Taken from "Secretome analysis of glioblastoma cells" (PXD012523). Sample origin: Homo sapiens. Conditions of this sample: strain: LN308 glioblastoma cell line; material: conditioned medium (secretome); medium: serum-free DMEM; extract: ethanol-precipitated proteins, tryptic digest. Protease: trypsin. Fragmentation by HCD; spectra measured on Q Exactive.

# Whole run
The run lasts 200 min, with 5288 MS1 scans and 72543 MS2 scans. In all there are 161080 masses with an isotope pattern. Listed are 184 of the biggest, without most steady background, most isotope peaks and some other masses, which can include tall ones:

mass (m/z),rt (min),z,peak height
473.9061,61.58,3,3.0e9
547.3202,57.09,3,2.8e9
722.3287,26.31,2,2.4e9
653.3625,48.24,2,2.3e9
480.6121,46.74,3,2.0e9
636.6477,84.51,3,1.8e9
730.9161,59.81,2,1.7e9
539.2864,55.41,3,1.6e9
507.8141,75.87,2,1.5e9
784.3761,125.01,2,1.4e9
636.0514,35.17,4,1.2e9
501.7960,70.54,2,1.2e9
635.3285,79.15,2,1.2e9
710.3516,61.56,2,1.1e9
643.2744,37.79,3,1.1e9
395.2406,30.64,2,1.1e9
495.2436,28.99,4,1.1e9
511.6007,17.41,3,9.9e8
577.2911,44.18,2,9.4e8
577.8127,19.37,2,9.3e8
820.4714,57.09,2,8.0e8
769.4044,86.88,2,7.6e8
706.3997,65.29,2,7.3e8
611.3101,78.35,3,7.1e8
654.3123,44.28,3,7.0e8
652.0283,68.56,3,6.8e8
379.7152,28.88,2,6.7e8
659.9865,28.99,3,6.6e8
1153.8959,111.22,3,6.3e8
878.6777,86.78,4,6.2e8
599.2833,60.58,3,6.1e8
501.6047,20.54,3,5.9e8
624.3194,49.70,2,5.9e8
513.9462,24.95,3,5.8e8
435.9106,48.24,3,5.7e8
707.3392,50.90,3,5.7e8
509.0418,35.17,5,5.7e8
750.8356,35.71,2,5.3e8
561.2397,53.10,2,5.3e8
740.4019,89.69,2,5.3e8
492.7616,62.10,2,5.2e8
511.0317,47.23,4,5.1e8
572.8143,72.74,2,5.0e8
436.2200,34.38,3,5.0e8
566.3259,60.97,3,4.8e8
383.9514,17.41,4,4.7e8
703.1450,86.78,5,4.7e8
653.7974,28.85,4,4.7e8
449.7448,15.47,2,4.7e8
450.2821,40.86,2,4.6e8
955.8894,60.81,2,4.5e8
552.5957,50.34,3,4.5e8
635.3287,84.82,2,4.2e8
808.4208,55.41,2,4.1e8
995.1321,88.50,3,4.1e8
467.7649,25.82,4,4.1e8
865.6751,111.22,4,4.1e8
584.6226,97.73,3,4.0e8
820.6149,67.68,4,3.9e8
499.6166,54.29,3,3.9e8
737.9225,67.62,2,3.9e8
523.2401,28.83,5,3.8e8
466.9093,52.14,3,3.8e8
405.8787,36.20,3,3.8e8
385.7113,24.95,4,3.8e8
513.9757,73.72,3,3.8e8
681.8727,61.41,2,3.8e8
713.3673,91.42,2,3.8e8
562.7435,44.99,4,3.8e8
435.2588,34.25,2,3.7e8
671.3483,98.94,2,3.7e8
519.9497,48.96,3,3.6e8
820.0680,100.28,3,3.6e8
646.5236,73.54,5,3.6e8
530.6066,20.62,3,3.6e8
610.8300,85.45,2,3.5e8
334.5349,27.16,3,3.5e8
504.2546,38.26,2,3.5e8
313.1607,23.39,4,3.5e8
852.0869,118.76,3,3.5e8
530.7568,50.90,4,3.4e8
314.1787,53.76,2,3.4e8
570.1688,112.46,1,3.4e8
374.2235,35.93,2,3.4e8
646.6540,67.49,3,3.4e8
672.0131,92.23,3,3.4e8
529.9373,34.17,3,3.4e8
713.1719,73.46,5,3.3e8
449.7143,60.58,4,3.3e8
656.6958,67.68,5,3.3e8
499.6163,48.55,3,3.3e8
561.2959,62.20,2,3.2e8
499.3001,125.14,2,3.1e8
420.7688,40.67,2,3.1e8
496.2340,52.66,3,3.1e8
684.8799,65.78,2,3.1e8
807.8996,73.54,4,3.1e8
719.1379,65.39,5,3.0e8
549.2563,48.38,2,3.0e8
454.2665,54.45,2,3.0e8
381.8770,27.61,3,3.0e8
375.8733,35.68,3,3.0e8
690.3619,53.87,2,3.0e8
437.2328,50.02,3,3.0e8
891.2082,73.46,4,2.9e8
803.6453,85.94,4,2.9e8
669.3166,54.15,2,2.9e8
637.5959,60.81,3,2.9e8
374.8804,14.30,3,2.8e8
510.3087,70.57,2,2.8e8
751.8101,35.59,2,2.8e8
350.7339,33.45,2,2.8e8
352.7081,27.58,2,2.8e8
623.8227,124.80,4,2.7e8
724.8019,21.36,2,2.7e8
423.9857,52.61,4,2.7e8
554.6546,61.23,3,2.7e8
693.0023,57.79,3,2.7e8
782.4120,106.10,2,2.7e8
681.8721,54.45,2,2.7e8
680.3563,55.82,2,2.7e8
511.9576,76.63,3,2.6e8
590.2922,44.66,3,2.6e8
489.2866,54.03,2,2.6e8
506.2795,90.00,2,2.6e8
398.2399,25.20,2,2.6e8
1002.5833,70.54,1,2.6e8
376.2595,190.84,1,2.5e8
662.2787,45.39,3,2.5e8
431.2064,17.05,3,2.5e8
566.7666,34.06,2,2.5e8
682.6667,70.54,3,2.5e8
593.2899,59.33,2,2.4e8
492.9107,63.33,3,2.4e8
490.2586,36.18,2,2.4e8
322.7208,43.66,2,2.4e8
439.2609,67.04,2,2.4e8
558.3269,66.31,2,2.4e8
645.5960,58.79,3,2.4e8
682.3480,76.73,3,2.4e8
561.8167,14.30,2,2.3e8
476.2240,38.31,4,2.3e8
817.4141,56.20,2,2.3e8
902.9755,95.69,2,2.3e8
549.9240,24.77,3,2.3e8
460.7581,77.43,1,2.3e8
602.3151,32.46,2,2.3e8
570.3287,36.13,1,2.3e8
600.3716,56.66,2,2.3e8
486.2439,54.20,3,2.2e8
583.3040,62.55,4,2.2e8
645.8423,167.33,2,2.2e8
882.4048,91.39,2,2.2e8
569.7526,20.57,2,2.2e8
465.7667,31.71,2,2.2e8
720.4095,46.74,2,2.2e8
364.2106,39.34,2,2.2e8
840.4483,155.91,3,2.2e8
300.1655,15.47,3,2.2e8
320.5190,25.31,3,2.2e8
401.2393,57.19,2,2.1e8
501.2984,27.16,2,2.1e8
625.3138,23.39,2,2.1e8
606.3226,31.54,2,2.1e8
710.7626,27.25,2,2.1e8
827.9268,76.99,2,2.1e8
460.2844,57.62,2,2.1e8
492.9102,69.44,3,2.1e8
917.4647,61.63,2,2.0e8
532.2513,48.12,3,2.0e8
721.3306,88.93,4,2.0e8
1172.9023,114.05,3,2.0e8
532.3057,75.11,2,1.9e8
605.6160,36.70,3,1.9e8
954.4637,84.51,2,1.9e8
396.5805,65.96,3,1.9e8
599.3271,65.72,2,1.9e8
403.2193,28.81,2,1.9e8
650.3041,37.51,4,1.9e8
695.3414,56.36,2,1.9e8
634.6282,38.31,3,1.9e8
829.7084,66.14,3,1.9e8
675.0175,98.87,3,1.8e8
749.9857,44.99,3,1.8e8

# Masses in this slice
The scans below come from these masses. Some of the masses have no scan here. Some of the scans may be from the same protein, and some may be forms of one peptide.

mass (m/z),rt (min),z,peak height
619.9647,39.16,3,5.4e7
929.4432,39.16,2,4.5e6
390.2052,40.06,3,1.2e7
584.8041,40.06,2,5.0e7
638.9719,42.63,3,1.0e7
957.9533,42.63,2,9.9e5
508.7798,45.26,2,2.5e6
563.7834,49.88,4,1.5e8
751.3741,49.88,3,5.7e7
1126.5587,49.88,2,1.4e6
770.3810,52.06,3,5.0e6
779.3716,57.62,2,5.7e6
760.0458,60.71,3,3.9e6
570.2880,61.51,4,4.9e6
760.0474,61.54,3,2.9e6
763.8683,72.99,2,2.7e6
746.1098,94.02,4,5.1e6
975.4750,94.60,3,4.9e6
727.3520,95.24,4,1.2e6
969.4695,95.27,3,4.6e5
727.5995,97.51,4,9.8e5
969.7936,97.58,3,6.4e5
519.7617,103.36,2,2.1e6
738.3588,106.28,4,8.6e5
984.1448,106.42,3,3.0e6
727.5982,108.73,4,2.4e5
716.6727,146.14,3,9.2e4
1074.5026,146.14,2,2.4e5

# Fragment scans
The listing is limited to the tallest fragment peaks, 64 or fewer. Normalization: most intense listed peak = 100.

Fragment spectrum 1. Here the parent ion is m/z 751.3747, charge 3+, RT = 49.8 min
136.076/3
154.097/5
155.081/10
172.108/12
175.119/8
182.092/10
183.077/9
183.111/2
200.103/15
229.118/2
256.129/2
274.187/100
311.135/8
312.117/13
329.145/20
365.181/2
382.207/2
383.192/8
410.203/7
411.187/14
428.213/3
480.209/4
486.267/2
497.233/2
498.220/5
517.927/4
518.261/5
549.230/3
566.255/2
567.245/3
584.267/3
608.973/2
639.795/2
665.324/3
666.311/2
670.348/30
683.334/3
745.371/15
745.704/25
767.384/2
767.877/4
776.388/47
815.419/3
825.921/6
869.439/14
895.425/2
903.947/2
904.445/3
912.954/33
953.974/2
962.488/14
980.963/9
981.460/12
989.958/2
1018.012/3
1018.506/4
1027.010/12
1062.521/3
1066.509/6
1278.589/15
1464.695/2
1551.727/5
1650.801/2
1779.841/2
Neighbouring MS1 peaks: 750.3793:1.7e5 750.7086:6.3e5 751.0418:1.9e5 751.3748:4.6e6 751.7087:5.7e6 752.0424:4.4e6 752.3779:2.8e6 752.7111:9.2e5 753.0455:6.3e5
Peak identities:
- y2, 274.187
- y13(2+), 776.388
- y16(2+), 912.954
- y11(2+), 670.348
- precursor-NH3(3+), 745.704
- b3, 329.145
- b2, 200.103
- precursor-H2O(3+), 745.371
- y17(2+), 962.488
- y15(2+), 869.439
- b4-NH3, 411.187
- b3-NH3, 312.117
- b18-NH3(2+), 981.460
- a2, 172.108
- y18(2+), 1027.010
- b2-H2O, 182.092
- b2-NH3, 183.077
- b18-H2O(2+), 980.963
- b3-H2O, 311.135
- y1, 175.119
- b4-H2O, 410.203
- y14(2+), 825.921
- b5-NH3, 498.220
- y18-H2O(2+) M+1, 1018.506
- y13-NH3(2+), 767.877
- y16-NH3(2+), 904.445
- b4, 428.213
- b6-H2O, 584.267
- y19(2+), 1062.521
- y18-H2O(2+), 1018.012
- b7-H2O, 683.334
- b5-H2O, 497.233
- y4, 486.267
- y16-H2O(2+), 903.947
- y13-H2O(2+), 767.384
- b18(2+), 989.958
- internal EV, 229.118
- y17-NH3(2+), 953.974
Possible identities:
- QAEVSSVPDHLTSC[+57.0215]VRPDVR, probability 99%

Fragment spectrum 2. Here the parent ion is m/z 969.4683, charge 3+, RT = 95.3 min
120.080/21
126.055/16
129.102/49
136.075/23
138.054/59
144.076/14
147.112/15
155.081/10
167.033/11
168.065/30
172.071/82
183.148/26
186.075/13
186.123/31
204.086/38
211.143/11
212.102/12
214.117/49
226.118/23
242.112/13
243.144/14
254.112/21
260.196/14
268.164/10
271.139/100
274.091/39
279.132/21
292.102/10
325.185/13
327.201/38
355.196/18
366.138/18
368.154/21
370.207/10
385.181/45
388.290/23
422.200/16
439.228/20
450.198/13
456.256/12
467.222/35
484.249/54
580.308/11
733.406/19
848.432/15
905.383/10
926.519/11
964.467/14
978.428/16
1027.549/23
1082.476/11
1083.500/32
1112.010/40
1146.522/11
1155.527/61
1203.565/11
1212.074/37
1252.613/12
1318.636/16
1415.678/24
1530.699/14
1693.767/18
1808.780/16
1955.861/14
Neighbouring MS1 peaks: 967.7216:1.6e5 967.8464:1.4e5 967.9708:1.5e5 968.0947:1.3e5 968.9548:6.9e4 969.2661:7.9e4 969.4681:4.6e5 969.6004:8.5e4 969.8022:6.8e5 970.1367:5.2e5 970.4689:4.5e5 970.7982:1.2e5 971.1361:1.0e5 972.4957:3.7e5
Peak identities:
- b3, 271.139
- b2, 172.071
- y20(2+), 1155.527
- b5, 484.249
- internal VN, 214.117
- y1-H2O, 129.102
- b4, 385.181
- y19(2+), 1112.010
- internal NVI, 327.201
- y21(2+), 1212.074
- b5-NH3, 467.222
- y18(2+), 1083.500
- internal VN-CO, 186.123
- internal PI-CO, 183.148
- y12, 1415.678
- immonium Y, 136.075
- y3, 388.290
- immonium F, 120.080
- b3-NH3, 254.112
- b4-NH3, 368.154
- y6, 733.406
- y14, 1693.767
- internal ISGP, 355.196
- y16(2+), 978.428
- y23(2+), 1318.636
- y7, 848.432
- y1, 147.112
- a2, 144.076
- a3, 243.144
- y16, 1955.861
- y13, 1530.699
- y2, 260.196
- internal SGP, 242.112
- a5, 456.256
- y11, 1252.613
- y20-H2O(2+), 1146.522
- y21-NH3(2+), 1203.565
- internal PI, 211.143
- b6-NH3, 580.308
- internal GP, 155.081
- internal GPI, 268.164
- internal GVNV, 370.207
Possible identities:
- NGVNVISGPIFDYDYD[-18.0106]GLHDTEDKIK, probability 80%

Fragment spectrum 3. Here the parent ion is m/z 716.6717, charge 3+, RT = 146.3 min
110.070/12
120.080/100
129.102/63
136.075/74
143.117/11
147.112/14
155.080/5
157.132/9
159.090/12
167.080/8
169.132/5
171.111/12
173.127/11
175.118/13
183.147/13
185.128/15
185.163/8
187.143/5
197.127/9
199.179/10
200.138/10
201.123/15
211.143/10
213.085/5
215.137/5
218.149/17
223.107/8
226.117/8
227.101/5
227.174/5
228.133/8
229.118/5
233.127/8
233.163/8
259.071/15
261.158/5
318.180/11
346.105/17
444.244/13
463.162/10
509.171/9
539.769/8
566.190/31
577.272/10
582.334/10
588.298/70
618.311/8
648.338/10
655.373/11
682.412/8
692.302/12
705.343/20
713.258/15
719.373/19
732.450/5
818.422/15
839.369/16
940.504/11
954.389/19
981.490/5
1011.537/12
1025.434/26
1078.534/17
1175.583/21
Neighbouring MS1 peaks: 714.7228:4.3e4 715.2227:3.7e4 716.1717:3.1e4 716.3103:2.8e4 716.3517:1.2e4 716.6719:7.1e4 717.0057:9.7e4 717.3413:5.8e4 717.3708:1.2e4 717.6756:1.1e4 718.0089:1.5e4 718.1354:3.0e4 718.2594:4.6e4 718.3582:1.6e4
Peak identities:
- immonium F, 120.080
- immonium Y, 136.075
- y11(2+), 588.298
- y1-H2O, 129.102
- b5, 566.190
- y11, 1175.583
- y7, 705.343
- y10, 1078.534
- y2, 218.149
- b3, 346.105
- b6, 713.258
- b2, 259.071
- y8, 818.422
- y2-NH3, 201.123
- y1, 147.112
- y4, 444.244
- internal GFL, 318.180
- y2-H2O, 200.138
- b4, 509.171
- internal FL-CO, 233.163
- y6, 618.311
- y10(2+), 539.769
- y9, 981.490
- internal FL, 261.158
- internal PE, 227.101
Possible identities:
- [-17.0265]-QM[+15.9949]SYGFLFPPYLSSSPEAK, probability 99%

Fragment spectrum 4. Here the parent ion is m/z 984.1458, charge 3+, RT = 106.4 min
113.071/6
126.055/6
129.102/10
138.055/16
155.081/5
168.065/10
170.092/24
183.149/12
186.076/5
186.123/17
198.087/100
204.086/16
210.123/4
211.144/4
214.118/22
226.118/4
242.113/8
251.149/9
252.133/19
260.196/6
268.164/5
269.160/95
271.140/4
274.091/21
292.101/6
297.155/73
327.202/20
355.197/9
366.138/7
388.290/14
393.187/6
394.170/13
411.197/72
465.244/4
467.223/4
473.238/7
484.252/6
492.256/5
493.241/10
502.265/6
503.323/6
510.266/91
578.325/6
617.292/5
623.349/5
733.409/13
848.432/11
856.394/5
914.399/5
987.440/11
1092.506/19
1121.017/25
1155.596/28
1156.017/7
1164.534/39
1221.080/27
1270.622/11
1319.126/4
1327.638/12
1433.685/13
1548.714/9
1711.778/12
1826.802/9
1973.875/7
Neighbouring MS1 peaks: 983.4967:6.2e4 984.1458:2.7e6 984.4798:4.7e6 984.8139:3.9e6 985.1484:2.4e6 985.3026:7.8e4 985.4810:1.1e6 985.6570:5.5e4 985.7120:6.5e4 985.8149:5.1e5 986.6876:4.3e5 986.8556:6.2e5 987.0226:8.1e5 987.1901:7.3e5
Peak identities:
- b2, 198.087
- a3, 269.160
- b5, 510.266
- b3, 297.155
- b4, 411.197
- y20(2+), 1164.534
- y10, 1155.596
- y21(2+), 1221.080
- y19(2+), 1121.017
- a2, 170.092
- internal VN, 214.118
- internal NVI, 327.202
- y18(2+), 1092.506
- internal VN-CO, 186.123
- y3, 388.290
- y6, 733.409
- y12, 1433.685
- b4-NH3, 394.170
- internal PI-CO, 183.149
- y14, 1711.778
- y23(2+), 1327.638
- y16(2+), 987.440
- y7, 848.432
- y11, 1270.622
- y1-H2O, 129.102
- b5-NH3, 493.241
- y13, 1548.714
- internal ISGP, 355.197
- y15, 1826.802
- internal LH, 251.149
- internal SGP, 242.113
- y20-NH3(2+), 1156.017
- y16, 1973.875
- internal PIFD, 473.238
- a1, 113.071
- b4-H2O, 393.187
- y2, 260.196
- b6, 623.349
- internal GP, 155.081
- b5-H2O, 492.256
- internal GPI, 268.164
- y14(2+), 856.394
- y23-NH3(2+), 1319.126
- internal GVN, 271.140
- internal LHDT, 467.223
- internal PI, 211.144
Possible identities:
- [+26.0157]-NGVNVISGPIFDYDYDGLHDTEDKIK, probability 90%

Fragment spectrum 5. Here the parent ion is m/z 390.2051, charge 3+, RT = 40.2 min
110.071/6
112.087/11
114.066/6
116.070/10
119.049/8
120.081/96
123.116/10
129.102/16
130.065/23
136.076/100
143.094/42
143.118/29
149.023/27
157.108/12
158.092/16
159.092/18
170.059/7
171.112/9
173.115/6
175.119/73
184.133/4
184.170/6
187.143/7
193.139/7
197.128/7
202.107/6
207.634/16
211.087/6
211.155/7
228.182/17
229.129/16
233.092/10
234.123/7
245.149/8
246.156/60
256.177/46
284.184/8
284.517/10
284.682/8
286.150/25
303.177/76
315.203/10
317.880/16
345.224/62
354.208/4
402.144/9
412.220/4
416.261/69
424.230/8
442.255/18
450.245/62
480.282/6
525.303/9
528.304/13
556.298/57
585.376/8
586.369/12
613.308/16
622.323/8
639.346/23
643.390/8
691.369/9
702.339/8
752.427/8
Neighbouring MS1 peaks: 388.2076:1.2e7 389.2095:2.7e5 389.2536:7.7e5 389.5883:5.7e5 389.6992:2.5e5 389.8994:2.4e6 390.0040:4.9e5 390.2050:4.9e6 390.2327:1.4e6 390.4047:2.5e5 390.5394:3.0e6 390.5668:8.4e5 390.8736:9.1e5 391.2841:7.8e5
Peak identities:
- immonium Y, 136.076
- b2-NH3(2+), 120.081
- y2, 303.177
- y1, 175.119
- y3, 450.245
- b4, 556.298
- b2, 256.177
- y2-NH3, 286.150
- immonium W, 159.092
- b3, 442.255
- a2, 228.182
- y4, 613.308
- y1-NH3, 158.092
- a4, 528.304
- y1-H2O, 157.108
- immonium R-NH3, 112.087
- b5-NH3, 702.339
Possible identities:
- RVWNYFQR, probability 99%

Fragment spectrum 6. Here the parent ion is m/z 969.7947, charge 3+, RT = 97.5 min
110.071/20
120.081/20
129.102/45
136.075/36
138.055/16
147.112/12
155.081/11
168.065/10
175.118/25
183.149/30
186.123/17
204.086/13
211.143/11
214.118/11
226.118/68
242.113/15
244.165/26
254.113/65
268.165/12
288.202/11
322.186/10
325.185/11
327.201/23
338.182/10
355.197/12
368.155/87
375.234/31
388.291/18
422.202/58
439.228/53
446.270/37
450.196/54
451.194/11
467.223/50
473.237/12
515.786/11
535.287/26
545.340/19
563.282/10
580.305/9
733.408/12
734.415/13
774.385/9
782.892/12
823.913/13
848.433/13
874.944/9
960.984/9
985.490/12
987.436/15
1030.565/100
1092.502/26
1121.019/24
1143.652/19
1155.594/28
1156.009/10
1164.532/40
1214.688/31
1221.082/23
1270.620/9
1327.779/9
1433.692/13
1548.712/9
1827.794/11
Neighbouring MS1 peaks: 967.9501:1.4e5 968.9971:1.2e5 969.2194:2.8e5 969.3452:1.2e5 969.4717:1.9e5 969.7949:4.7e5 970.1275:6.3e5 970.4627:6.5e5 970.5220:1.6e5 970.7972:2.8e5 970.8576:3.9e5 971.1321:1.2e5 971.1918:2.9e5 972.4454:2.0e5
Relative to scan 4, the neutral mass is about 43.05 Da lighter. The peaks in common include scan 4's y11, y12, y13, y16(2+), y18(2+), y19(2+), y20(2+) and y21(2+). Moved by the same mass: that scan's b5 to 467.223, b6 to 580.305.
Peak identities:
- b4, 368.155
- a3, 226.118
- b3, 254.113
- b5-NH3, 450.196
- a5, 439.228
- b5, 467.223
- y1-H2O, 129.102
- y20(2+), 1164.532
- immonium Y, 136.075
- internal PI-CO, 183.149
- y10, 1155.594
- y18(2+), 1092.502
- y19(2+), 1121.019
- internal NVI, 327.201
- y21(2+), 1221.082
- immonium H, 110.071
- immonium F, 120.081
- y3, 388.291
- internal VN-CO, 186.123
- y16(2+), 987.436
- internal SGP, 242.113
- y12, 1433.692
- y7, 848.433
- y1, 147.112
- y8, 985.490
- internal ISGP, 355.197
- y6, 733.408
- internal PIFD, 473.237
- internal GPI, 268.165
- internal VN, 214.118
- internal GP, 155.081
- internal PI, 211.143
- y20-NH3(2+), 1156.009
- b6-NH3, 563.282
- b6, 580.305
- y11, 1270.620
- y13, 1548.712
Possible identities:
- N[-17.0265]GVNVISGPIFDYDYDGLHDTEDKIK, probability 70%

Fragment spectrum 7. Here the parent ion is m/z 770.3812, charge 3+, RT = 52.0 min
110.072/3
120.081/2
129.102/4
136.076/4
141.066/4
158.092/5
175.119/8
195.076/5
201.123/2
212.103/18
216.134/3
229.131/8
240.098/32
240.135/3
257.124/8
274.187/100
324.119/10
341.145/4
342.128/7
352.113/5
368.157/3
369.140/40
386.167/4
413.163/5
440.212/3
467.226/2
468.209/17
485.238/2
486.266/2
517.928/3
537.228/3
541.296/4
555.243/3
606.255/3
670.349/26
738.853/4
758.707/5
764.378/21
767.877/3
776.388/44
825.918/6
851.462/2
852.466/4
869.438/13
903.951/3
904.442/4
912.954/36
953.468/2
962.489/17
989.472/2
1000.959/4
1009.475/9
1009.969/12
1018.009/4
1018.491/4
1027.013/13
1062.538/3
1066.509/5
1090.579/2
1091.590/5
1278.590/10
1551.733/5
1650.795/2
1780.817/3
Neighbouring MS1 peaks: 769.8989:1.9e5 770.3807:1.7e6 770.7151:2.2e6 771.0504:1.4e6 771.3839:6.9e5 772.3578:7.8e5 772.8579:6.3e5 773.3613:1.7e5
Peak identities: none
Possible identities: unknown

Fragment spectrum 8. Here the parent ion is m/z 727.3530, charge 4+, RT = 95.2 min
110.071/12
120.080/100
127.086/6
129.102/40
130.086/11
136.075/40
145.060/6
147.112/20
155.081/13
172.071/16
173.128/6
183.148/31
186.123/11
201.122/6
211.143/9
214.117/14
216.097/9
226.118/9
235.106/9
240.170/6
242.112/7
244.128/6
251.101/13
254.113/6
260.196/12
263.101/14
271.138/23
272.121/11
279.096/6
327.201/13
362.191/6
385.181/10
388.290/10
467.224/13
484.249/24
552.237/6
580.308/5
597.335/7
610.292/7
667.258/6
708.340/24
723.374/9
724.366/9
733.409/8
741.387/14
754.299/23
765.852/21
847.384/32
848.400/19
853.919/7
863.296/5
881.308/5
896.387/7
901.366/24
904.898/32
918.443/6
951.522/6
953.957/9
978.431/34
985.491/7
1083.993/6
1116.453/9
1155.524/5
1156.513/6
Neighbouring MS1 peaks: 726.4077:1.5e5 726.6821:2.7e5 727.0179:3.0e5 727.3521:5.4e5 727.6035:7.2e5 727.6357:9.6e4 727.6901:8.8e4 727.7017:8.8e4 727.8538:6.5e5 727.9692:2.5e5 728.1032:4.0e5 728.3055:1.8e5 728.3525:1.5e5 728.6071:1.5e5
Relative to scan 4, this peptide measures about 44.03 Da lighter. The peaks in common include scan 4's y2, y3 and y6.
Peak identities:
- immonium F, 120.080
- immonium Y, 136.075
- y1-H2O, 129.102
- y16(2+), 978.431
- y15(2+), 904.898
- y14(2+), 847.384
- internal PI-CO, 183.148
- y12(2+), 708.340
- b5, 484.249
- b3, 271.138
- y13(2+), 765.852
- y1, 147.112
- b2, 172.071
- internal VN, 214.117
- b8, 741.387
- internal FD, 263.101
- internal GP, 155.081
- internal NVI, 327.201
- internal DY-CO, 251.101
- b5-NH3, 467.224
- immonium H, 110.071
- y2, 260.196
- y1-NH3, 130.086
- internal VN-CO, 186.123
- y3, 388.290
- b4, 385.181
- b8-NH3, 724.366
- b8-H2O, 723.374
- internal PI, 211.143
- internal FD-CO, 235.106
- y6, 733.409
- y8, 985.491
- b6, 597.335
- y15-NH3(2+), 896.387
- internal SGP, 242.112
- internal GP-CO, 127.086
- internal DK, 244.128
- internal IS, 201.122
- b3-NH3, 254.113
- internal SG, 145.060
- internal IS-CO, 173.128
- b10, 951.522
- internal DY, 279.096
- b6-NH3, 580.308
- y20(2+), 1155.524
Possible identities:
- NGVNVISGPIFDYDYD[-18.0106]GLHDTEDKIK, probability 75%

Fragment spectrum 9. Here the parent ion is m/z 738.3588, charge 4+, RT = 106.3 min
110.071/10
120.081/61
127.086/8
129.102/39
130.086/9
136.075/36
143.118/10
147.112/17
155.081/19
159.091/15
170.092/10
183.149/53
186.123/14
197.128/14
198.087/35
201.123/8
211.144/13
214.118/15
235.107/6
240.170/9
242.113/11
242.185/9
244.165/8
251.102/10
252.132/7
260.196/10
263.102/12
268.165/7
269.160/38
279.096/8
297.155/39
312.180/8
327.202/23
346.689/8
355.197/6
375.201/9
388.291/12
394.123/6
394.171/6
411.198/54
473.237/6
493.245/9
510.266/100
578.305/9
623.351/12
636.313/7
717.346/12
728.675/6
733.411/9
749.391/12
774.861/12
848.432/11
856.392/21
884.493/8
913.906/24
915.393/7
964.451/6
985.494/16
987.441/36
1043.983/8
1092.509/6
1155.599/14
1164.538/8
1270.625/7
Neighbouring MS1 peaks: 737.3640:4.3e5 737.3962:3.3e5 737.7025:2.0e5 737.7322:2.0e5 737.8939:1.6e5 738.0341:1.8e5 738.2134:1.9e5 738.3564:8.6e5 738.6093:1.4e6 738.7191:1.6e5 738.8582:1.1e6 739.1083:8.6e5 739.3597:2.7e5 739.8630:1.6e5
Same neutral mass as scan 4, at another charge and at about the same time. The peaks in common include scan 4's y6, y7, y10, y11, y14(2+), y16(2+), y18(2+) and y20(2+).
Peak identities:
- b5, 510.266
- immonium F, 120.081
- b4, 411.198
- internal PI-CO, 183.149
- y1-H2O, 129.102
- b3, 297.155
- a3, 269.160
- y16(2+), 987.441
- immonium Y, 136.075
- b2, 198.087
- y15(2+), 913.906
- internal NVI, 327.202
- y14(2+), 856.392
- internal GP, 155.081
- y1, 147.112
- y8, 985.494
- internal VN, 214.118
- internal VN-CO, 186.123
- y10, 1155.599
- internal PI, 211.144
- b6, 623.351
- y13(2+), 774.861
- y3, 388.291
- internal FD, 263.102
- y12(2+), 717.346
- b8-H2O, 749.391
- internal SGP, 242.113
- y7, 848.432
- y2, 260.196
- internal DY-CO, 251.102
- immonium H, 110.071
- a2, 170.092
- y10(2+), 578.305
- y1-NH3, 130.086
- y2-H2O, 242.185
- y6, 733.411
- y8(2+), 493.245
- internal GP-CO, 127.086
- internal DY, 279.096
- y20(2+), 1164.538
- y17(2+), 1043.983
- internal IS, 201.123
- y11, 1270.625
- internal GPI, 268.165
- y18(3+), 728.675
- internal ISGP, 355.197
- internal PIFD, 473.237
- y18(2+), 1092.509
- b4-NH3, 394.171
- internal DYD, 394.123
- internal FD-CO, 235.107
Possible identities:
- [+26.0157]-NGVNVISGPIFDYDYDGLHDTEDKIK, probability 90%

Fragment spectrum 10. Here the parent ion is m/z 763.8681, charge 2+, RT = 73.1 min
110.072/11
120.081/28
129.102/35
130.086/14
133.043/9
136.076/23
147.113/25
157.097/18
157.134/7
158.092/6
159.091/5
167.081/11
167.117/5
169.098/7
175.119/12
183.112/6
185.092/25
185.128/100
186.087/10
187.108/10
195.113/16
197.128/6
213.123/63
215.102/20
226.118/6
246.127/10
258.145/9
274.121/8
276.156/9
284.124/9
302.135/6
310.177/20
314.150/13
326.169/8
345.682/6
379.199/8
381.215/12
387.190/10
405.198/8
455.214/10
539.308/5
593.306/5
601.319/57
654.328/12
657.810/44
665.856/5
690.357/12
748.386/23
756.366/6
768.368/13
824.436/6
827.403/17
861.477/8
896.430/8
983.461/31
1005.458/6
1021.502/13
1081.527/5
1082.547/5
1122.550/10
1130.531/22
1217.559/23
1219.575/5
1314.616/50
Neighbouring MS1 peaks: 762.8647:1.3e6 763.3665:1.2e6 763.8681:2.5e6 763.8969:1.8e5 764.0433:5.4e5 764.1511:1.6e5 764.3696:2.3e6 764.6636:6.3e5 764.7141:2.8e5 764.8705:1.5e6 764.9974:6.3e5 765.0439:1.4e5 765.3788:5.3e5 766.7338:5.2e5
Peak identities:
- a2, 185.128
- b2, 213.123
- y11, 1314.616
- y11(2+), 657.810
- y1-H2O, 129.102
- y8, 983.461
- immonium F, 120.081
- y1, 147.113
- internal SP, 185.092
- immonium Y, 136.076
- b11, 1217.559
- y9, 1130.531
- b3, 310.177
- internal SP-CO, 157.097
- b2-H2O, 195.113
- y1-NH3, 130.086
- y6, 768.368
- y3, 381.215
- y5, 654.328
- internal SP-H2O, 167.081
- internal C[+57.0215]L-CO, 246.127
- immonium C(cam), 133.043
- b4-H2O, 379.199
- internal C[+57.0215]L, 274.121
- y7, 896.430
Possible identities:
- [+26.0157]-VSPSFSQNC[+57.0215]LAYK, probability 80%

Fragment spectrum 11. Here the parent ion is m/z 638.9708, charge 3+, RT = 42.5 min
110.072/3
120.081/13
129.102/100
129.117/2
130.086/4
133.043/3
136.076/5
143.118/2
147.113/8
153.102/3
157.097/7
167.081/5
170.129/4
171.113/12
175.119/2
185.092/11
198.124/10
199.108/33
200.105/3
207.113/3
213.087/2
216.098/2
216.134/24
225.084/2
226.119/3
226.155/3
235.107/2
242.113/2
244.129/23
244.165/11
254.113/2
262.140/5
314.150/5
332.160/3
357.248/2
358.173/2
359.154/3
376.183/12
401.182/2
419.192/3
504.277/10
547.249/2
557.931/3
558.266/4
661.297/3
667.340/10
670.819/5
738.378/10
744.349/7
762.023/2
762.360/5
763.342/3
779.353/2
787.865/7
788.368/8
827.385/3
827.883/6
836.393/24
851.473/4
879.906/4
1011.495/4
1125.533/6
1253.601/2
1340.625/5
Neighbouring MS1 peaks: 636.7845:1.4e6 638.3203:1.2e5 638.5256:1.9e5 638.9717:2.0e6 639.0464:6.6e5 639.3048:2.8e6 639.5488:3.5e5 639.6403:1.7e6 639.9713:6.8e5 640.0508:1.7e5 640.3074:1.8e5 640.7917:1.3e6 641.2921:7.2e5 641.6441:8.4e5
Peak identities:
- a1, 129.102
- a2, 216.134
- y14(2+), 836.393
- b2, 244.129
- immonium F, 120.081
- y3, 376.183
- internal SP, 185.092
- y5, 667.340
- y4, 504.277
- y6, 738.378
- y1, 147.113
- y13(2+) M+1, 788.368
- y13(2+), 787.865
- b1, 157.097
- y12(2+), 744.349
- y9, 1125.533
- y14-NH3(2+), 827.883
- internal PSF-H2O, 314.150
- internal SP-H2O, 167.081
- y11, 1340.625
- immonium Y, 136.076
- y11(2+), 670.819
- y2, 262.140
- y8, 1011.495
- y15(2+), 879.906
- y14(3+) M+1, 558.266
- y1-NH3, 130.086
- immonium C(cam), 133.043
- b14(2+), 827.385
- internal SF-CO, 207.113
- y14(3+), 557.931
- internal PSF, 332.160
- internal SPSF, 419.192
- b2-H2O, 226.119
- internal PSFSQN, 661.297
- y3-NH3, 359.154
- y3-H2O, 358.173
- internal SF, 235.107
- internal SQ, 216.098
- internal PSFSQ, 547.249
- y13-NH3(2+), 779.353
- y10, 1253.601
Possible identities:
- [+57.0215]-VSPSFSQNC[+57.0215]LAYKNDK, probability 85%

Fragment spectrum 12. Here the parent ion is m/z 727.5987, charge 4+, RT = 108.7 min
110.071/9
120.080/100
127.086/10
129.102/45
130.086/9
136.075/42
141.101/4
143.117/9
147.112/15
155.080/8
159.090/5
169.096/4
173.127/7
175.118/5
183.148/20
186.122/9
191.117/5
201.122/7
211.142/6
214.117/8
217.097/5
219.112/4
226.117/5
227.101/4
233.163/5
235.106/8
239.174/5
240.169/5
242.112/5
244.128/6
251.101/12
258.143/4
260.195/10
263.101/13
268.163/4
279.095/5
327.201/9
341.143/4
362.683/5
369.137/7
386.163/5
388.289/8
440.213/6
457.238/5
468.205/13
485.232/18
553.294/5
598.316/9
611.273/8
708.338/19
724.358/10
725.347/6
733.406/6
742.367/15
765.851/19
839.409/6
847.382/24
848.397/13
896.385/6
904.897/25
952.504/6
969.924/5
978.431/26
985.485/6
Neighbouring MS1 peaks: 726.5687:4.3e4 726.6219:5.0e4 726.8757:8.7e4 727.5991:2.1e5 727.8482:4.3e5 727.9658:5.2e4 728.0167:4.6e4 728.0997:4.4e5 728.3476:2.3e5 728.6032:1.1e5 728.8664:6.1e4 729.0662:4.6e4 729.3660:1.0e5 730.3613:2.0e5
Peak identities:
- immonium F, 120.080
- y1-H2O, 129.102
- immonium Y, 136.075
- y16-H2O(2+), 978.431
- y15-H2O(2+), 904.897
- y14-H2O(2+), 847.382
- internal PI-CO, 183.148
- y12-H2O(2+), 708.338
- y13-H2O(2+), 765.851
- y1, 147.112
- internal FD, 263.101
- internal DY-CO, 251.101
- y2, 260.195
- internal GP-CO, 127.086
- b8, 724.358
- y1-NH3, 130.086
- immonium H, 110.071
- internal GP, 155.080
- internal FD-CO, 235.106
- y3, 388.289
- internal IS-CO, 173.127
- internal IS, 201.122
- y8, 985.485
- y6, 733.406
- internal DK, 244.128
- internal PI, 211.142
- internal SGP, 242.112
- internal DY, 279.095
- internal GPI, 268.163
- internal ISG, 258.143
Possible identities:
- NGVN[-17.0265]VISGPIFDYDYDGLHDTEDKIK, probability 15%
- N[-17.0265]GVNVISGPIFDYDYDGLHDTEDKIK, probability 15%
Too few site-determining ions to place the modification firmly.

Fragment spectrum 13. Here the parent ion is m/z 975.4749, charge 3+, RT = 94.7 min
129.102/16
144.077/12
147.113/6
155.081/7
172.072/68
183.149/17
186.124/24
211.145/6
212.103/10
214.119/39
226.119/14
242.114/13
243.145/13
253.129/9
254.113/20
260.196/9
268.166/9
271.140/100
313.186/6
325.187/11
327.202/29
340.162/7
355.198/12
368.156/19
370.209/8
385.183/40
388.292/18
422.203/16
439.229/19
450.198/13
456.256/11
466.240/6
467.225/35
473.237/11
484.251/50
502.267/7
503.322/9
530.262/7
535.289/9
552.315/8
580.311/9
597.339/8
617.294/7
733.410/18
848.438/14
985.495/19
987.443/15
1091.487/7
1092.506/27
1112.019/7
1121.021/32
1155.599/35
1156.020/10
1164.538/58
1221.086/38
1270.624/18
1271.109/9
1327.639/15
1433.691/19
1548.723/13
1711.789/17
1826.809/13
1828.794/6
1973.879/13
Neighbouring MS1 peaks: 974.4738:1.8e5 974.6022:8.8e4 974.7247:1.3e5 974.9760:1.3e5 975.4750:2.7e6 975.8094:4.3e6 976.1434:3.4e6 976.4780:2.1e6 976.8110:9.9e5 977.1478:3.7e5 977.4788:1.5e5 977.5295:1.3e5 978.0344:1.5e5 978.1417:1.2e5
Against scan 9, the neutral mass is about 26.00 Da lighter. The peaks in common include scan 9's y6, y7, y8, y10, y11, y16(2+), y18(2+) and y20(2+). Moved by the same mass: that scan's b5 to 484.251, b6 to 597.339.
Peak identities:
- b3, 271.140
- b2, 172.072
- y20(2+), 1164.538
- b5, 484.251
- b4, 385.183
- internal VN, 214.119
- y21(2+), 1221.086
- y10, 1155.599
- b5-NH3, 467.225
- y19(2+), 1121.021
- internal NVI, 327.202
- y18(2+), 1092.506
- internal VN-CO, 186.124
- b3-NH3, 254.113
- y8, 985.495
- y12, 1433.691
- b4-NH3, 368.156
- y3, 388.292
- y6, 733.410
- y11, 1270.624
- y14, 1711.789
- internal PI-CO, 183.149
- y1-H2O, 129.102
- y23(2+), 1327.639
- y16(2+), 987.443
- y7, 848.438
- y13, 1548.723
- b17, 1826.809
- internal SGP, 242.114
- a3, 243.145
- y16, 1973.879
- internal ISGP, 355.198
- a2, 144.077
- internal PIFD, 473.237
- a5, 456.256
- y20-NH3(2+), 1156.020
- b6-NH3, 580.311
- b3-H2O, 253.129
- y4, 503.322
- y2, 260.196
- internal GPI, 268.166
- b6, 597.339
- internal GVNV, 370.209
- internal GP, 155.081
- y19-H2O(2+), 1112.019
- b5-H2O, 466.240
- internal PI, 211.145
- internal VNV, 313.186
- y1, 147.113
Possible identities:
- NGVNVISGPIFDYDYDGLHDTEDKIK, probability 90%

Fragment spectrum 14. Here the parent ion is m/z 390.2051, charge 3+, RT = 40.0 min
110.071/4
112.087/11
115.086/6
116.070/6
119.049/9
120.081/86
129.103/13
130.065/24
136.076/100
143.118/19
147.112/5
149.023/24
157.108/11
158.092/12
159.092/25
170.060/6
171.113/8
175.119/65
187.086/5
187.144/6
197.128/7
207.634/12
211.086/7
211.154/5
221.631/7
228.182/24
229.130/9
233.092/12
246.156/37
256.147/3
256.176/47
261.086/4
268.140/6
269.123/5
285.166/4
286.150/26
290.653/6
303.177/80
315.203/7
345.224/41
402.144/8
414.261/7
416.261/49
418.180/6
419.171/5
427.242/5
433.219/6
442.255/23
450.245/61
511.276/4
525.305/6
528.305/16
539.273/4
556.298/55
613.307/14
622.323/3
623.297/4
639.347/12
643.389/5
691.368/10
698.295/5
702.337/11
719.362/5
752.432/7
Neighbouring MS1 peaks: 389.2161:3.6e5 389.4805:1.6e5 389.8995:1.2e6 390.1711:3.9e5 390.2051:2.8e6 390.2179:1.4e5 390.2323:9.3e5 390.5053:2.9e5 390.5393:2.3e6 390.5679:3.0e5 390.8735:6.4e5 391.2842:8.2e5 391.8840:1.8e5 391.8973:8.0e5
The same precursor as scan 5 and at about the same time. The peaks in common include scan 5's b2, b3, b4, y1, y2, y3 and y4.
Peak identities:
- immonium Y, 136.076
- b2-NH3(2+), 120.081
- y2, 303.177
- y1, 175.119
- y3, 450.245
- b4, 556.298
- b2, 256.176
- y2-NH3, 286.150
- immonium W, 159.092
- a2, 228.182
- b3, 442.255
- a4, 528.305
- y4, 613.307
- y1-NH3, 158.092
- immonium R-NH3, 112.087
- y1-H2O, 157.108
- b5-NH3, 702.337
- a5, 691.368
- a3, 414.261
- b3(2+), 221.631
- y3-NH3, 433.219
- b5, 719.362
- y2-H2O, 285.166
- b4-NH3, 539.273
Possible identities:
- RVWNYFQR, probability 99%

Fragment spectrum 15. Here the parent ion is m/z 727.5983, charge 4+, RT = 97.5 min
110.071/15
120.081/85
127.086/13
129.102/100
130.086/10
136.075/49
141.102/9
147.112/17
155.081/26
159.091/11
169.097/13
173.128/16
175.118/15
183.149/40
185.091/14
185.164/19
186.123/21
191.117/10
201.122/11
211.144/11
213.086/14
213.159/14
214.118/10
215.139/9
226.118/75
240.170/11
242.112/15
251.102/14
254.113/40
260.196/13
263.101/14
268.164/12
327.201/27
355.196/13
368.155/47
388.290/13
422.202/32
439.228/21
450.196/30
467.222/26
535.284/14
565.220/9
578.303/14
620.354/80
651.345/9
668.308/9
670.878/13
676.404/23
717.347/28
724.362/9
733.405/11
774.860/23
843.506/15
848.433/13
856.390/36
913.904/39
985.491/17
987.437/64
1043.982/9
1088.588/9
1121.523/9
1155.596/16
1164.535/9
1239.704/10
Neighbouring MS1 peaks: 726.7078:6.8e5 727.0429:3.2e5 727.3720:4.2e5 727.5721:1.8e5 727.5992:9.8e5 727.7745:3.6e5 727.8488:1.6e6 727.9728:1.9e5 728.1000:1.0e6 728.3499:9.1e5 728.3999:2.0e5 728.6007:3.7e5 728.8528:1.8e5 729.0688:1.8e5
Compared with scan 13, the neutral mass is about 17.04 Da lighter. Shared peaks include that scan's y2, y3, y6, y7, y8, y10, y16(2+) and y20(2+). Moved by the same mass: that scan's b5 to 467.222.
Peak identities:
- y1-H2O, 129.102
- immonium F, 120.081
- a3, 226.118
- y16(2+), 987.437
- immonium Y, 136.075
- b4, 368.155
- internal PI-CO, 183.149
- b3, 254.113
- y15(2+), 913.904
- y14(2+), 856.390
- b5-NH3, 450.196
- y12(2+), 717.347
- internal NVI, 327.201
- b5, 467.222
- internal GP, 155.081
- y13(2+), 774.860
- internal VN-CO, 186.123
- a5, 439.228
- internal VI-CO, 185.164
- y1, 147.112
- y8, 985.491
- internal IS-CO, 173.128
- y10, 1155.596
- internal SGP, 242.112
- immonium H, 110.071
- y10(2+), 578.303
- internal VI, 213.159
- internal FD, 263.101
- y7, 848.433
- y3, 388.290
- internal ISGP, 355.196
- internal GP-CO, 127.086
- y2, 260.196
- internal GPI, 268.164
- internal PI, 211.144
- y6, 733.405
- internal IS, 201.122
- y1-NH3, 130.086
- internal VN, 214.118
- y20(2+), 1164.535
- b8, 724.362
- y17(2+), 1043.982
Possible identities:
- N[-17.0265]GVNVISGPIFDYDYDGLHDTEDKIK, probability 65%
- NGVN[-17.0265]VISGPIFDYDYDGLHDTEDKIK, probability 5%
Too few site-determining ions to place the modification firmly.

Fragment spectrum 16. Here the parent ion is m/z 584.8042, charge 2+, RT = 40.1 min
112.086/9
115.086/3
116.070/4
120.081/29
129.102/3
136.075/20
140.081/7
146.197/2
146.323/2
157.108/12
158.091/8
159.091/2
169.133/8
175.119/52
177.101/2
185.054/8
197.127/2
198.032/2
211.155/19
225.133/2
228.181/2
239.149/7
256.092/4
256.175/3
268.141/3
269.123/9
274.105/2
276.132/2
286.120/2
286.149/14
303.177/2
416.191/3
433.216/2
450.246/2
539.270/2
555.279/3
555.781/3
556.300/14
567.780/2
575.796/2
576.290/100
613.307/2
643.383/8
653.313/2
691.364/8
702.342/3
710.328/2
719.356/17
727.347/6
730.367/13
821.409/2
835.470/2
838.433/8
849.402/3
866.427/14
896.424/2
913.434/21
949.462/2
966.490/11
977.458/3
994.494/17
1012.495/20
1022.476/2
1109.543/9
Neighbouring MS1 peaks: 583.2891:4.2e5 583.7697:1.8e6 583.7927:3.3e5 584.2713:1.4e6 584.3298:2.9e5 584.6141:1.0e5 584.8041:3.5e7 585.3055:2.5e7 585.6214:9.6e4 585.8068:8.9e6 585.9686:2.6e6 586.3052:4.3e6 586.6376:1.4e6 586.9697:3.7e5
The same neutral mass as scan 5, at another charge and at about the same time. The peaks in common include that scan's b2, b4, y1, y2, y3 and y4.
Peak identities:
- precursor-NH3(2+), 576.290
- y1, 175.119
- immonium F, 120.081
- y6, 913.434
- y7, 1012.495
- immonium Y, 136.075
- b7, 994.494
- b5, 719.356
- b4, 556.300
- y2-NH3, 286.149
- b6, 866.427
- y1-H2O, 157.108
- a7, 966.490
- immonium R-NH3, 112.086
- y1-NH3, 158.091
- a5, 691.364
- a6, 838.433
- b2-NH3, 239.149
- y5, 727.347
- b6-NH3, 849.402
- b7-NH3, 977.458
- b5-NH3, 702.342
- b2, 256.175
- y3-NH3, 433.216
- b4-NH3, 539.270
- internal FQ, 276.132
- immonium W, 159.091
- a2, 228.181
- y5-NH3, 710.328
- y4, 613.307
- y3, 450.246
- y2, 303.177
- precursor-H2O(2+), 575.796
Possible identities:
- RVWNYFQR, probability 99%

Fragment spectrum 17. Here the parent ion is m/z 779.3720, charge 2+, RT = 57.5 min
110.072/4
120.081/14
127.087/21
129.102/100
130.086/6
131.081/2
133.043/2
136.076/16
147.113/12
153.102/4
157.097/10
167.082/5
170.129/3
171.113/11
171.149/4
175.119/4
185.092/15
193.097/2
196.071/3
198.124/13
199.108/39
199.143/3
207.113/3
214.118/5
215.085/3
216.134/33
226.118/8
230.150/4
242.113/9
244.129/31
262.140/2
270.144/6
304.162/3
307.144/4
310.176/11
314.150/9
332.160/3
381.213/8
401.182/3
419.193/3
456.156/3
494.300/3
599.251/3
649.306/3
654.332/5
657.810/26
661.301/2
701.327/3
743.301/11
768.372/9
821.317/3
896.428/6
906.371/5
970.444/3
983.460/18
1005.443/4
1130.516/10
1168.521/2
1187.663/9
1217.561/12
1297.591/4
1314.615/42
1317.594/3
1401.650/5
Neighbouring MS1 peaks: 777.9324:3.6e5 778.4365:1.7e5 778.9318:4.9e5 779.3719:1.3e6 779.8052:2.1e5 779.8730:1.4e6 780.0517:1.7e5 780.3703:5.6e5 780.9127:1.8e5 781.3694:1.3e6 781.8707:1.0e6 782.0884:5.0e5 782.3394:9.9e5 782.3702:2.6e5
Relative to scan 11, this peptide measures about 357.16 Da lighter. Recurring here: that scan's b1, b2 and y1. Moved by the same mass: scan 11's y5 to 310.176 (y2 here), y6 to 381.213 (y3 here), y8 to 654.332 (y5 here), y9 to 768.372 (y6 here), y10 to 896.428 (y7 here).
Peak identities:
- a1, 129.102
- y11, 1314.615
- a2, 216.134
- b2, 244.129
- y11(2+), 657.810
- y8, 983.460
- immonium Y, 136.076
- internal SP, 185.092
- immonium F, 120.081
- y1, 147.113
- y10, 1217.561
- y2, 310.176
- b1, 157.097
- y6, 768.372
- internal PSF-H2O, 314.150
- y3, 381.213
- b2-H2O, 226.118
- y1-NH3, 130.086
- y7, 896.428
- y5, 654.332
- internal SP-H2O, 167.082
- y12, 1401.650
- y11-NH3, 1297.591
- internal PSF, 332.160
- internal SPSF, 419.193
- y12(2+), 701.327
- y4, 494.300
- immonium C(cam), 133.043
Possible identities:
- [+57.0215]-VSPSFSQNC[+57.0215]LAYK, probability 85%

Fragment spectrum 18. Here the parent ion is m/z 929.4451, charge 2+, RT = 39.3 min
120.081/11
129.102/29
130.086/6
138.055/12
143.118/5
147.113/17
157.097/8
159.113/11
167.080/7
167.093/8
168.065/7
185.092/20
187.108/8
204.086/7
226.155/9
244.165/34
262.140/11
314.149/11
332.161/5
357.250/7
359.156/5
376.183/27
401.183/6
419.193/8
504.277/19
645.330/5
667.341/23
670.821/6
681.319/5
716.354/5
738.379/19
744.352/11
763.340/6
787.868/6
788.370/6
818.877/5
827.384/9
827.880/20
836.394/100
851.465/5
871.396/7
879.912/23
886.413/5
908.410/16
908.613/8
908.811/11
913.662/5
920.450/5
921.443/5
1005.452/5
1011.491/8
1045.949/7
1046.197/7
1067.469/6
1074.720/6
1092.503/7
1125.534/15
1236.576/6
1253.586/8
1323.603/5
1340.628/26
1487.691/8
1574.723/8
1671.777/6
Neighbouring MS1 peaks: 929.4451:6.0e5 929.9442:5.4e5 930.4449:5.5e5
Compared with scan 11, this peptide measures about 57.01 Da lighter. The peaks in common include that scan's y9, y10, y11, y11(2+), y12(2+), y13(2+), y14(2+) and y15(2+). Shifted by that mass: scan 11's b2 to 187.108.
Peak identities:
- y14(2+), 836.394
- y1-H2O, 129.102
- y3, 376.183
- y11, 1340.628
- y5, 667.341
- y15(2+), 879.912
- internal SP, 185.092
- y14-NH3(2+), 827.880
- y6, 738.379
- y4, 504.277
- y1, 147.113
- y9, 1125.534
- y12(2+), 744.352
- immonium F, 120.081
- internal PSF-H2O, 314.149
- a2, 159.113
- y2, 262.140
- y14-H2O(2+), 827.384
- b2, 187.108
- y13, 1574.723
- internal SP-CO, 157.097
- internal SPSF, 419.193
- y8, 1011.491
- y12, 1487.691
- y10, 1253.586
- internal SP-H2O, 167.080
- y15-NH3(2+), 871.396
- y13(2+) M+1, 788.370
- y1-NH3, 130.086
- y11(2+), 670.821
- y14, 1671.777
- y13(2+), 787.868
- y10-NH3, 1236.576
- y11-NH3, 1323.603
- internal PSF, 332.161
- y3-NH3, 359.156
- y7, 851.465
Possible identities:
- VSPSFSQNC[+57.0215]LAYKNDK, probability 99%

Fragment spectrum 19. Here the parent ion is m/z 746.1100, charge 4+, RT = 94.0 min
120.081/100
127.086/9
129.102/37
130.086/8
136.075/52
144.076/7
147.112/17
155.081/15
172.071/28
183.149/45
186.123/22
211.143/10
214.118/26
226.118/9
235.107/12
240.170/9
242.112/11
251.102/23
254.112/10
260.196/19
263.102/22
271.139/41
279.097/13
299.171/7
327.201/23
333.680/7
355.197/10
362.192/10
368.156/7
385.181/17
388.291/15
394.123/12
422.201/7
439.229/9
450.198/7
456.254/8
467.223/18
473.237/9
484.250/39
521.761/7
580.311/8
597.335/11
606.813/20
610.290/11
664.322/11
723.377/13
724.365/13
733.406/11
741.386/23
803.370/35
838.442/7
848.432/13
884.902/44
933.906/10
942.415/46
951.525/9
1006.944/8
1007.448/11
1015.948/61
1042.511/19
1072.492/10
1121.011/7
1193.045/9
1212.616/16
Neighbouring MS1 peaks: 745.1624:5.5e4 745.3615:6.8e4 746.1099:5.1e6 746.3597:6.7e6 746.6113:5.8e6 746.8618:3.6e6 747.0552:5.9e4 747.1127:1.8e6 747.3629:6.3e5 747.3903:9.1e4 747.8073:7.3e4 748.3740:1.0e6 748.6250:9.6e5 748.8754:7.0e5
Relative to scan 13, this peptide measures about 57.01 Da heavier. Recurring here: that scan's b4, b5, b6, y1, y2, y3, y6 and y7. Shifted by that mass, divided by the ion's charge: that scan's y8 to 1042.511, y10 to 1212.616, y16(2+) to 1015.948, y18(2+) to 1121.011, y20(2+) to 1193.045.
Peak identities:
- immonium F, 120.081
- y16(2+), 1015.948
- immonium Y, 136.075
- y15(2+), 942.415
- internal PI-CO, 183.149
- y14(2+), 884.902
- b3, 271.139
- b5, 484.250
- y1-H2O, 129.102
- y13(2+), 803.370
- b2, 172.071
- internal VN, 214.118
- b8, 741.386
- internal NVI, 327.201
- internal DY-CO, 251.102
- internal VN-CO, 186.123
- internal FD, 263.102
- y10(2+), 606.813
- y8, 1042.511
- y2, 260.196
- b5-NH3, 467.223
- y1, 147.112
- b4, 385.181
- y10, 1212.616
- internal GP, 155.081
- y3, 388.291
- b8-NH3, 724.365
- b8-H2O, 723.377
- internal DY, 279.097
- y7, 848.432
- internal DYD, 394.123
- internal FD-CO, 235.107
- internal SGP, 242.112
- y11(2+), 664.322
- y16-H2O(2+) M+1, 1007.448
- b6, 597.335
- y6, 733.406
- internal ISGP, 355.197
- internal PI, 211.143
- y17(2+), 1072.492
- y15-NH3(2+), 933.906
- b3-NH3, 254.112
- internal PIFD, 473.237
- y20(2+), 1193.045
- internal GP-CO, 127.086
- b10, 951.525
- b6-NH3, 580.311
- y1-NH3, 130.086
- y16-H2O(2+), 1006.944
- a5, 456.254
- a2, 144.076
- y8(2+), 521.761
- b4-NH3, 368.156
- b9, 838.442
- y18(2+), 1121.011
Possible identities:
- NGVNVISGPIFDYDYDGLH[+57.0215]DTEDKIK, probability 75%

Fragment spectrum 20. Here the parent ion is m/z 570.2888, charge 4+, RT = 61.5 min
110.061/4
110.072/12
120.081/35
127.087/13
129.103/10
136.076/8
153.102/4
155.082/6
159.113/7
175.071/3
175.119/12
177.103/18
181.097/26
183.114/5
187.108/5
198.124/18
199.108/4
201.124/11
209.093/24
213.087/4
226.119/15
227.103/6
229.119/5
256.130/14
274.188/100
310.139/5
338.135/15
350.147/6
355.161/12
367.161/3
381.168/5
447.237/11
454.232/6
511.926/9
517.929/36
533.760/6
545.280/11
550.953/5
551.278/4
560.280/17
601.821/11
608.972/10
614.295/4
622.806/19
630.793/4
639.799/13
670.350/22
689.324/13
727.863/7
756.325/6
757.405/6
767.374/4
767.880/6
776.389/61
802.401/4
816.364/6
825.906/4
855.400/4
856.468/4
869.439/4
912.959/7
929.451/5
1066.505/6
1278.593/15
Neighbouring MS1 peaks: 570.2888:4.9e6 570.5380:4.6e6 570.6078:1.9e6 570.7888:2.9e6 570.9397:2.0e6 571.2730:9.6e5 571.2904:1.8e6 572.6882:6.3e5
Compared with scan 1, the neutral mass is about 26.02 Da heavier. The peaks in common include that scan's y1, y2, y11(2+), y13(2+), y15(2+) and y16(2+). Moved by the same mass: that scan's b3 to 355.161, b4 to 454.232.
Peak identities:
- y2, 274.188
- y13(2+), 776.389
- y13(3+), 517.929
- b2-NH3, 209.093
- y11(2+), 670.350
- a2, 198.124
- b3-NH3, 338.135
- b2, 226.119
- a1, 127.087
- b3, 355.161
- y1, 175.119
- immonium H, 110.072
- y10(2+), 601.821
- internal EV-CO, 201.124
- y9(2+), 545.280
- y11(3+), 447.237
- y16(3+), 608.972
- y16(2+), 912.959
- internal VS-CO, 159.113
- y12(2+), 727.863
- b1, 155.082
- y13-NH3(2+), 767.880
- internal PDH, 350.147
- b4, 454.232
- internal EV, 229.119
- internal VS, 187.108
- y14(3+), 550.953
- y15(2+), 869.439
- internal PD, 213.087
- internal SS, 175.071
Possible identities:
- [+26.0157]-QAEVSSVPDHLTSC[+57.0215]VRPDVR, probability 85%

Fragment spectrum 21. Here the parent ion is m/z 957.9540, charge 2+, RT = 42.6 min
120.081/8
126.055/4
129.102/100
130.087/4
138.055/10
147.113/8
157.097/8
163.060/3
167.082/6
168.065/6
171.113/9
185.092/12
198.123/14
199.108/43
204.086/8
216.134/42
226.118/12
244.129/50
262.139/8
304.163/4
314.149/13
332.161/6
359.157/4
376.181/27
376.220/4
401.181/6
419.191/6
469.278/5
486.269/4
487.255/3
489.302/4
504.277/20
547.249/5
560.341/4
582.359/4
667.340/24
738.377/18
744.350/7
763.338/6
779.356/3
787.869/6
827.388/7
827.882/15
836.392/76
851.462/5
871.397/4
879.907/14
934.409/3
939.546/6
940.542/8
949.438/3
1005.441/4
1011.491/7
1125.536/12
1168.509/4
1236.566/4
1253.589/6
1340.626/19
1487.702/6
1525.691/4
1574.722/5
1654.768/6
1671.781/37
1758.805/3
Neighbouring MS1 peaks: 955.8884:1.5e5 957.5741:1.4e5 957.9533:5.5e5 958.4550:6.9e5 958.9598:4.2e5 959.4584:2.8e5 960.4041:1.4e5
Same neutral mass as scan 11, in a different charge state and at about the same time. The peaks in common include that scan's y8, y9, y10, y11, y12(2+), y13(2+), y14(2+) and y15(2+).
Peak identities:
- a1, 129.102
- y14(2+), 836.392
- b2, 244.129
- a2, 216.134
- y14, 1671.781
- y3, 376.181
- y5, 667.340
- y4, 504.277
- y11, 1340.626
- y6, 738.377
- y14-NH3(2+), 827.882
- y15(2+), 879.907
- internal PSF-H2O, 314.149
- b2-H2O, 226.118
- internal SP, 185.092
- y9, 1125.536
- immonium F, 120.081
- y1, 147.113
- y2, 262.139
- b1, 157.097
- y12(2+), 744.350
- y8, 1011.491
- b14(2+), 827.388
- internal SPSF, 419.191
- y12, 1487.702
- internal SP-H2O, 167.082
- internal PSF, 332.161
- y10, 1253.589
- y13(2+), 787.869
- internal PSFSQ, 547.249
- y7, 851.462
- y13, 1574.722
- y15-NH3(2+), 871.397
- y10-NH3, 1236.566
- y4-H2O, 486.269
- y3-NH3, 359.157
- y1-NH3, 130.087
- precursor-NH3(2+), 949.438
- y13-NH3(2+), 779.356
- y4-NH3, 487.255
- y15, 1758.805
Possible identities:
- [+57.0215]-VSPSFSQNC[+57.0215]LAYKNDK, probability 85%

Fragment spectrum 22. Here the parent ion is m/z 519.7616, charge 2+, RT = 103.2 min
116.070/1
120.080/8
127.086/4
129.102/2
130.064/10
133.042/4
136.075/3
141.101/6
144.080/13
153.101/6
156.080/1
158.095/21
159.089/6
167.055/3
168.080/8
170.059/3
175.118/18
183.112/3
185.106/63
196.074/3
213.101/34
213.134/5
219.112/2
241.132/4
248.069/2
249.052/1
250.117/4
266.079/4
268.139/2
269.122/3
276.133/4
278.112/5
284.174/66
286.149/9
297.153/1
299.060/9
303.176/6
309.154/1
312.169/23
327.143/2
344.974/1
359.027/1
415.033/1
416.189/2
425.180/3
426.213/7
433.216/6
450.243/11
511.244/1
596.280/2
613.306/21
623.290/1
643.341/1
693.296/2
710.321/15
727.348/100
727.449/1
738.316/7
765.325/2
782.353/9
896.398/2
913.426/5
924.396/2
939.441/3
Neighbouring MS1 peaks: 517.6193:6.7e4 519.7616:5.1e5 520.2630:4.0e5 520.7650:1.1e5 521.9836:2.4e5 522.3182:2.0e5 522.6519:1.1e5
Against scan 5, this peptide measures about 130.08 Da lighter. Recurring here: scan 5's y1, y2, y3 and y4. Shifted by that mass: that scan's b3 to 312.169 (b2 here), b4 to 426.213 (b3 here).
Peak identities:
- y5, 727.348
- a2, 284.174
- b2, 312.169
- y4, 613.306
- y1, 175.118
- y5-NH3, 710.321
- y3, 450.243
- y2-NH3, 286.149
- immonium F, 120.080
- b3, 426.213
- y3-NH3, 433.216
- y2, 303.176
- immonium W, 159.089
- y6, 913.426
- internal NY, 278.112
- internal FQ, 276.133
- internal NY-CO, 250.117
- internal NYF, 425.180
- immonium Y, 136.075
- y6-NH3, 896.398
- y4-NH3, 596.280
- precursor-NH3(2+), 511.244
Possible identities:
- [+26.0157]-VWNYFQR, probability 90%

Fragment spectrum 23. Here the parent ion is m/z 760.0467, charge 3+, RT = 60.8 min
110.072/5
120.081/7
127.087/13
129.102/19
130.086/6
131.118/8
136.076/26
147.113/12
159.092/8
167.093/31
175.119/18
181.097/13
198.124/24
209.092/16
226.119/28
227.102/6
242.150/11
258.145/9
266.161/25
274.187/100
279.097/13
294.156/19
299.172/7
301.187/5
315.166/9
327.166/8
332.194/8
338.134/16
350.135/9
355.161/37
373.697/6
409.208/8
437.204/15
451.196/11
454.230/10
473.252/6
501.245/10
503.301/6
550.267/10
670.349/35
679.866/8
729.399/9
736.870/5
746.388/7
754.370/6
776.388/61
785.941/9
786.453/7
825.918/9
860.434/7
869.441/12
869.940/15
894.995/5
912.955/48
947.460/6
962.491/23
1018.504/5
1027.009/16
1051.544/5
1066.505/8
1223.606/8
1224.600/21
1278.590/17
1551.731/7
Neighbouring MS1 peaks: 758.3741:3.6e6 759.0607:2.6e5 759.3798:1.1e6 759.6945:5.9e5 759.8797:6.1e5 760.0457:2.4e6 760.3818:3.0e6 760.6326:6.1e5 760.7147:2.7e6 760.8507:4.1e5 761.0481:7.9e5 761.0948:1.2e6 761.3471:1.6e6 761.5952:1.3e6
Peak identities:
- y2, 274.187
- y13(2+), 776.388
- y16(2+), 912.955
- b3, 355.161
- y11(2+), 670.349
- b2, 226.119
- a2, 198.124
- y17(2+), 962.491
- y1, 175.119
- b3-NH3, 338.134
- b2-NH3, 209.092
- y18(2+), 1027.009
- b4-NH3, 437.204
- y15(2+) M+1, 869.940
- a1, 127.087
- y15(2+), 869.441
- b4, 454.230
- y14(2+), 825.918
- a3, 327.166
- y15-H2O(2+), 860.434
- precursor-NH3(3+), 754.370
- y18-NH3(2+), 1018.504
- immonium H, 110.072
Possible identities:
- [+26.0157]-QAEVSSVPDHLTSC[+57.0215]VRPDVR, probability 35%

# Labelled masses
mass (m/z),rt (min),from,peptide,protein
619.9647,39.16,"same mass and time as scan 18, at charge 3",VSPSFSQNC[+57.0215]LAYKNDK,ENPP2
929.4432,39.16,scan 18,VSPSFSQNC[+57.0215]LAYKNDK,ENPP2
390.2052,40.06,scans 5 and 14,RVWNYFQR,ENPP2
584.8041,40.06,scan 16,RVWNYFQR,ENPP2
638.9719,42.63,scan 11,[+57.0215]-VSPSFSQNC[+57.0215]LAYKNDK,ENPP2
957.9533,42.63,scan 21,[+57.0215]-VSPSFSQNC[+57.0215]LAYKNDK,ENPP2
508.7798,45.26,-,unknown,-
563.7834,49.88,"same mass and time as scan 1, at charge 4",QAEVSSVPDHLTSC[+57.0215]VRPDVR,ENPP2
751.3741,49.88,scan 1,QAEVSSVPDHLTSC[+57.0215]VRPDVR,ENPP2
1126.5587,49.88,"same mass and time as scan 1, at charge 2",QAEVSSVPDHLTSC[+57.0215]VRPDVR,ENPP2
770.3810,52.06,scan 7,unknown,-
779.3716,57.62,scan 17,[+57.0215]-VSPSFSQNC[+57.0215]LAYK,ENPP2
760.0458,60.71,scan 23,[+26.0157]-QAEVSSVPDHLTSC[+57.0215]VRPDVR (only a guess),"ENPP2, if the peptide is right"
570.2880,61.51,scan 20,[+26.0157]-QAEVSSVPDHLTSC[+57.0215]VRPDVR,ENPP2
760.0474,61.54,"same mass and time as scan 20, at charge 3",[+26.0157]-QAEVSSVPDHLTSC[+57.0215]VRPDVR,ENPP2
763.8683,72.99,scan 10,[+26.0157]-VSPSFSQNC[+57.0215]LAYK (uncertain),"ENPP2, if the peptide is right"
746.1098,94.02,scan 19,NGVNVISGPIFDYDYDGLH[+57.0215]DTEDKIK (uncertain),"ENPP2, if the peptide is right"
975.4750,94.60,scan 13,NGVNVISGPIFDYDYDGLHDTEDKIK,ENPP2
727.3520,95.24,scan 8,NGVNVISGPIFDYDYD[-18.0106]GLHDTEDKIK (uncertain),"ENPP2, if the peptide is right"
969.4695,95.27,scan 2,NGVNVISGPIFDYDYD[-18.0106]GLHDTEDKIK (uncertain),"ENPP2, if the peptide is right"
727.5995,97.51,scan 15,N[-17.0265]GVNVISGPIFDYDYDGLHDTEDKIK (uncertain),"ENPP2, if the peptide is right"
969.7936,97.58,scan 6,N[-17.0265]GVNVISGPIFDYDYDGLHDTEDKIK (uncertain),"ENPP2, if the peptide is right"
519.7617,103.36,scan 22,[+26.0157]-VWNYFQR,ENPP2
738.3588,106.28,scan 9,[+26.0157]-NGVNVISGPIFDYDYDGLHDTEDKIK,ENPP2
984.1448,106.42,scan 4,[+26.0157]-NGVNVISGPIFDYDYDGLHDTEDKIK,ENPP2
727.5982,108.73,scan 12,NGVN[-17.0265]VISGPIFDYDYDGLHDTEDKIK (only a guess),"ENPP2, if the peptide is right"
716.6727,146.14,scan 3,[-17.0265]-QM[+15.9949]SYGFLFPPYLSSSPEAK,ENPP2
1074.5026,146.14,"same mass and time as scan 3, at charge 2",[-17.0265]-QM[+15.9949]SYGFLFPPYLSSSPEAK,ENPP2

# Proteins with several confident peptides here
- Scans 1, 3, 4, 5, 9, 11, 13, 14, 16, 17, 18, 20, 21 and 22: 7 peptides of Autotaxin (ENPP2, Q13822). These scans cover residues 639-693, 711-718 and 729-754 of its 863 residues. Scans 2, 6, 8, 10, 12, 15, 19 and 23 may belong here too.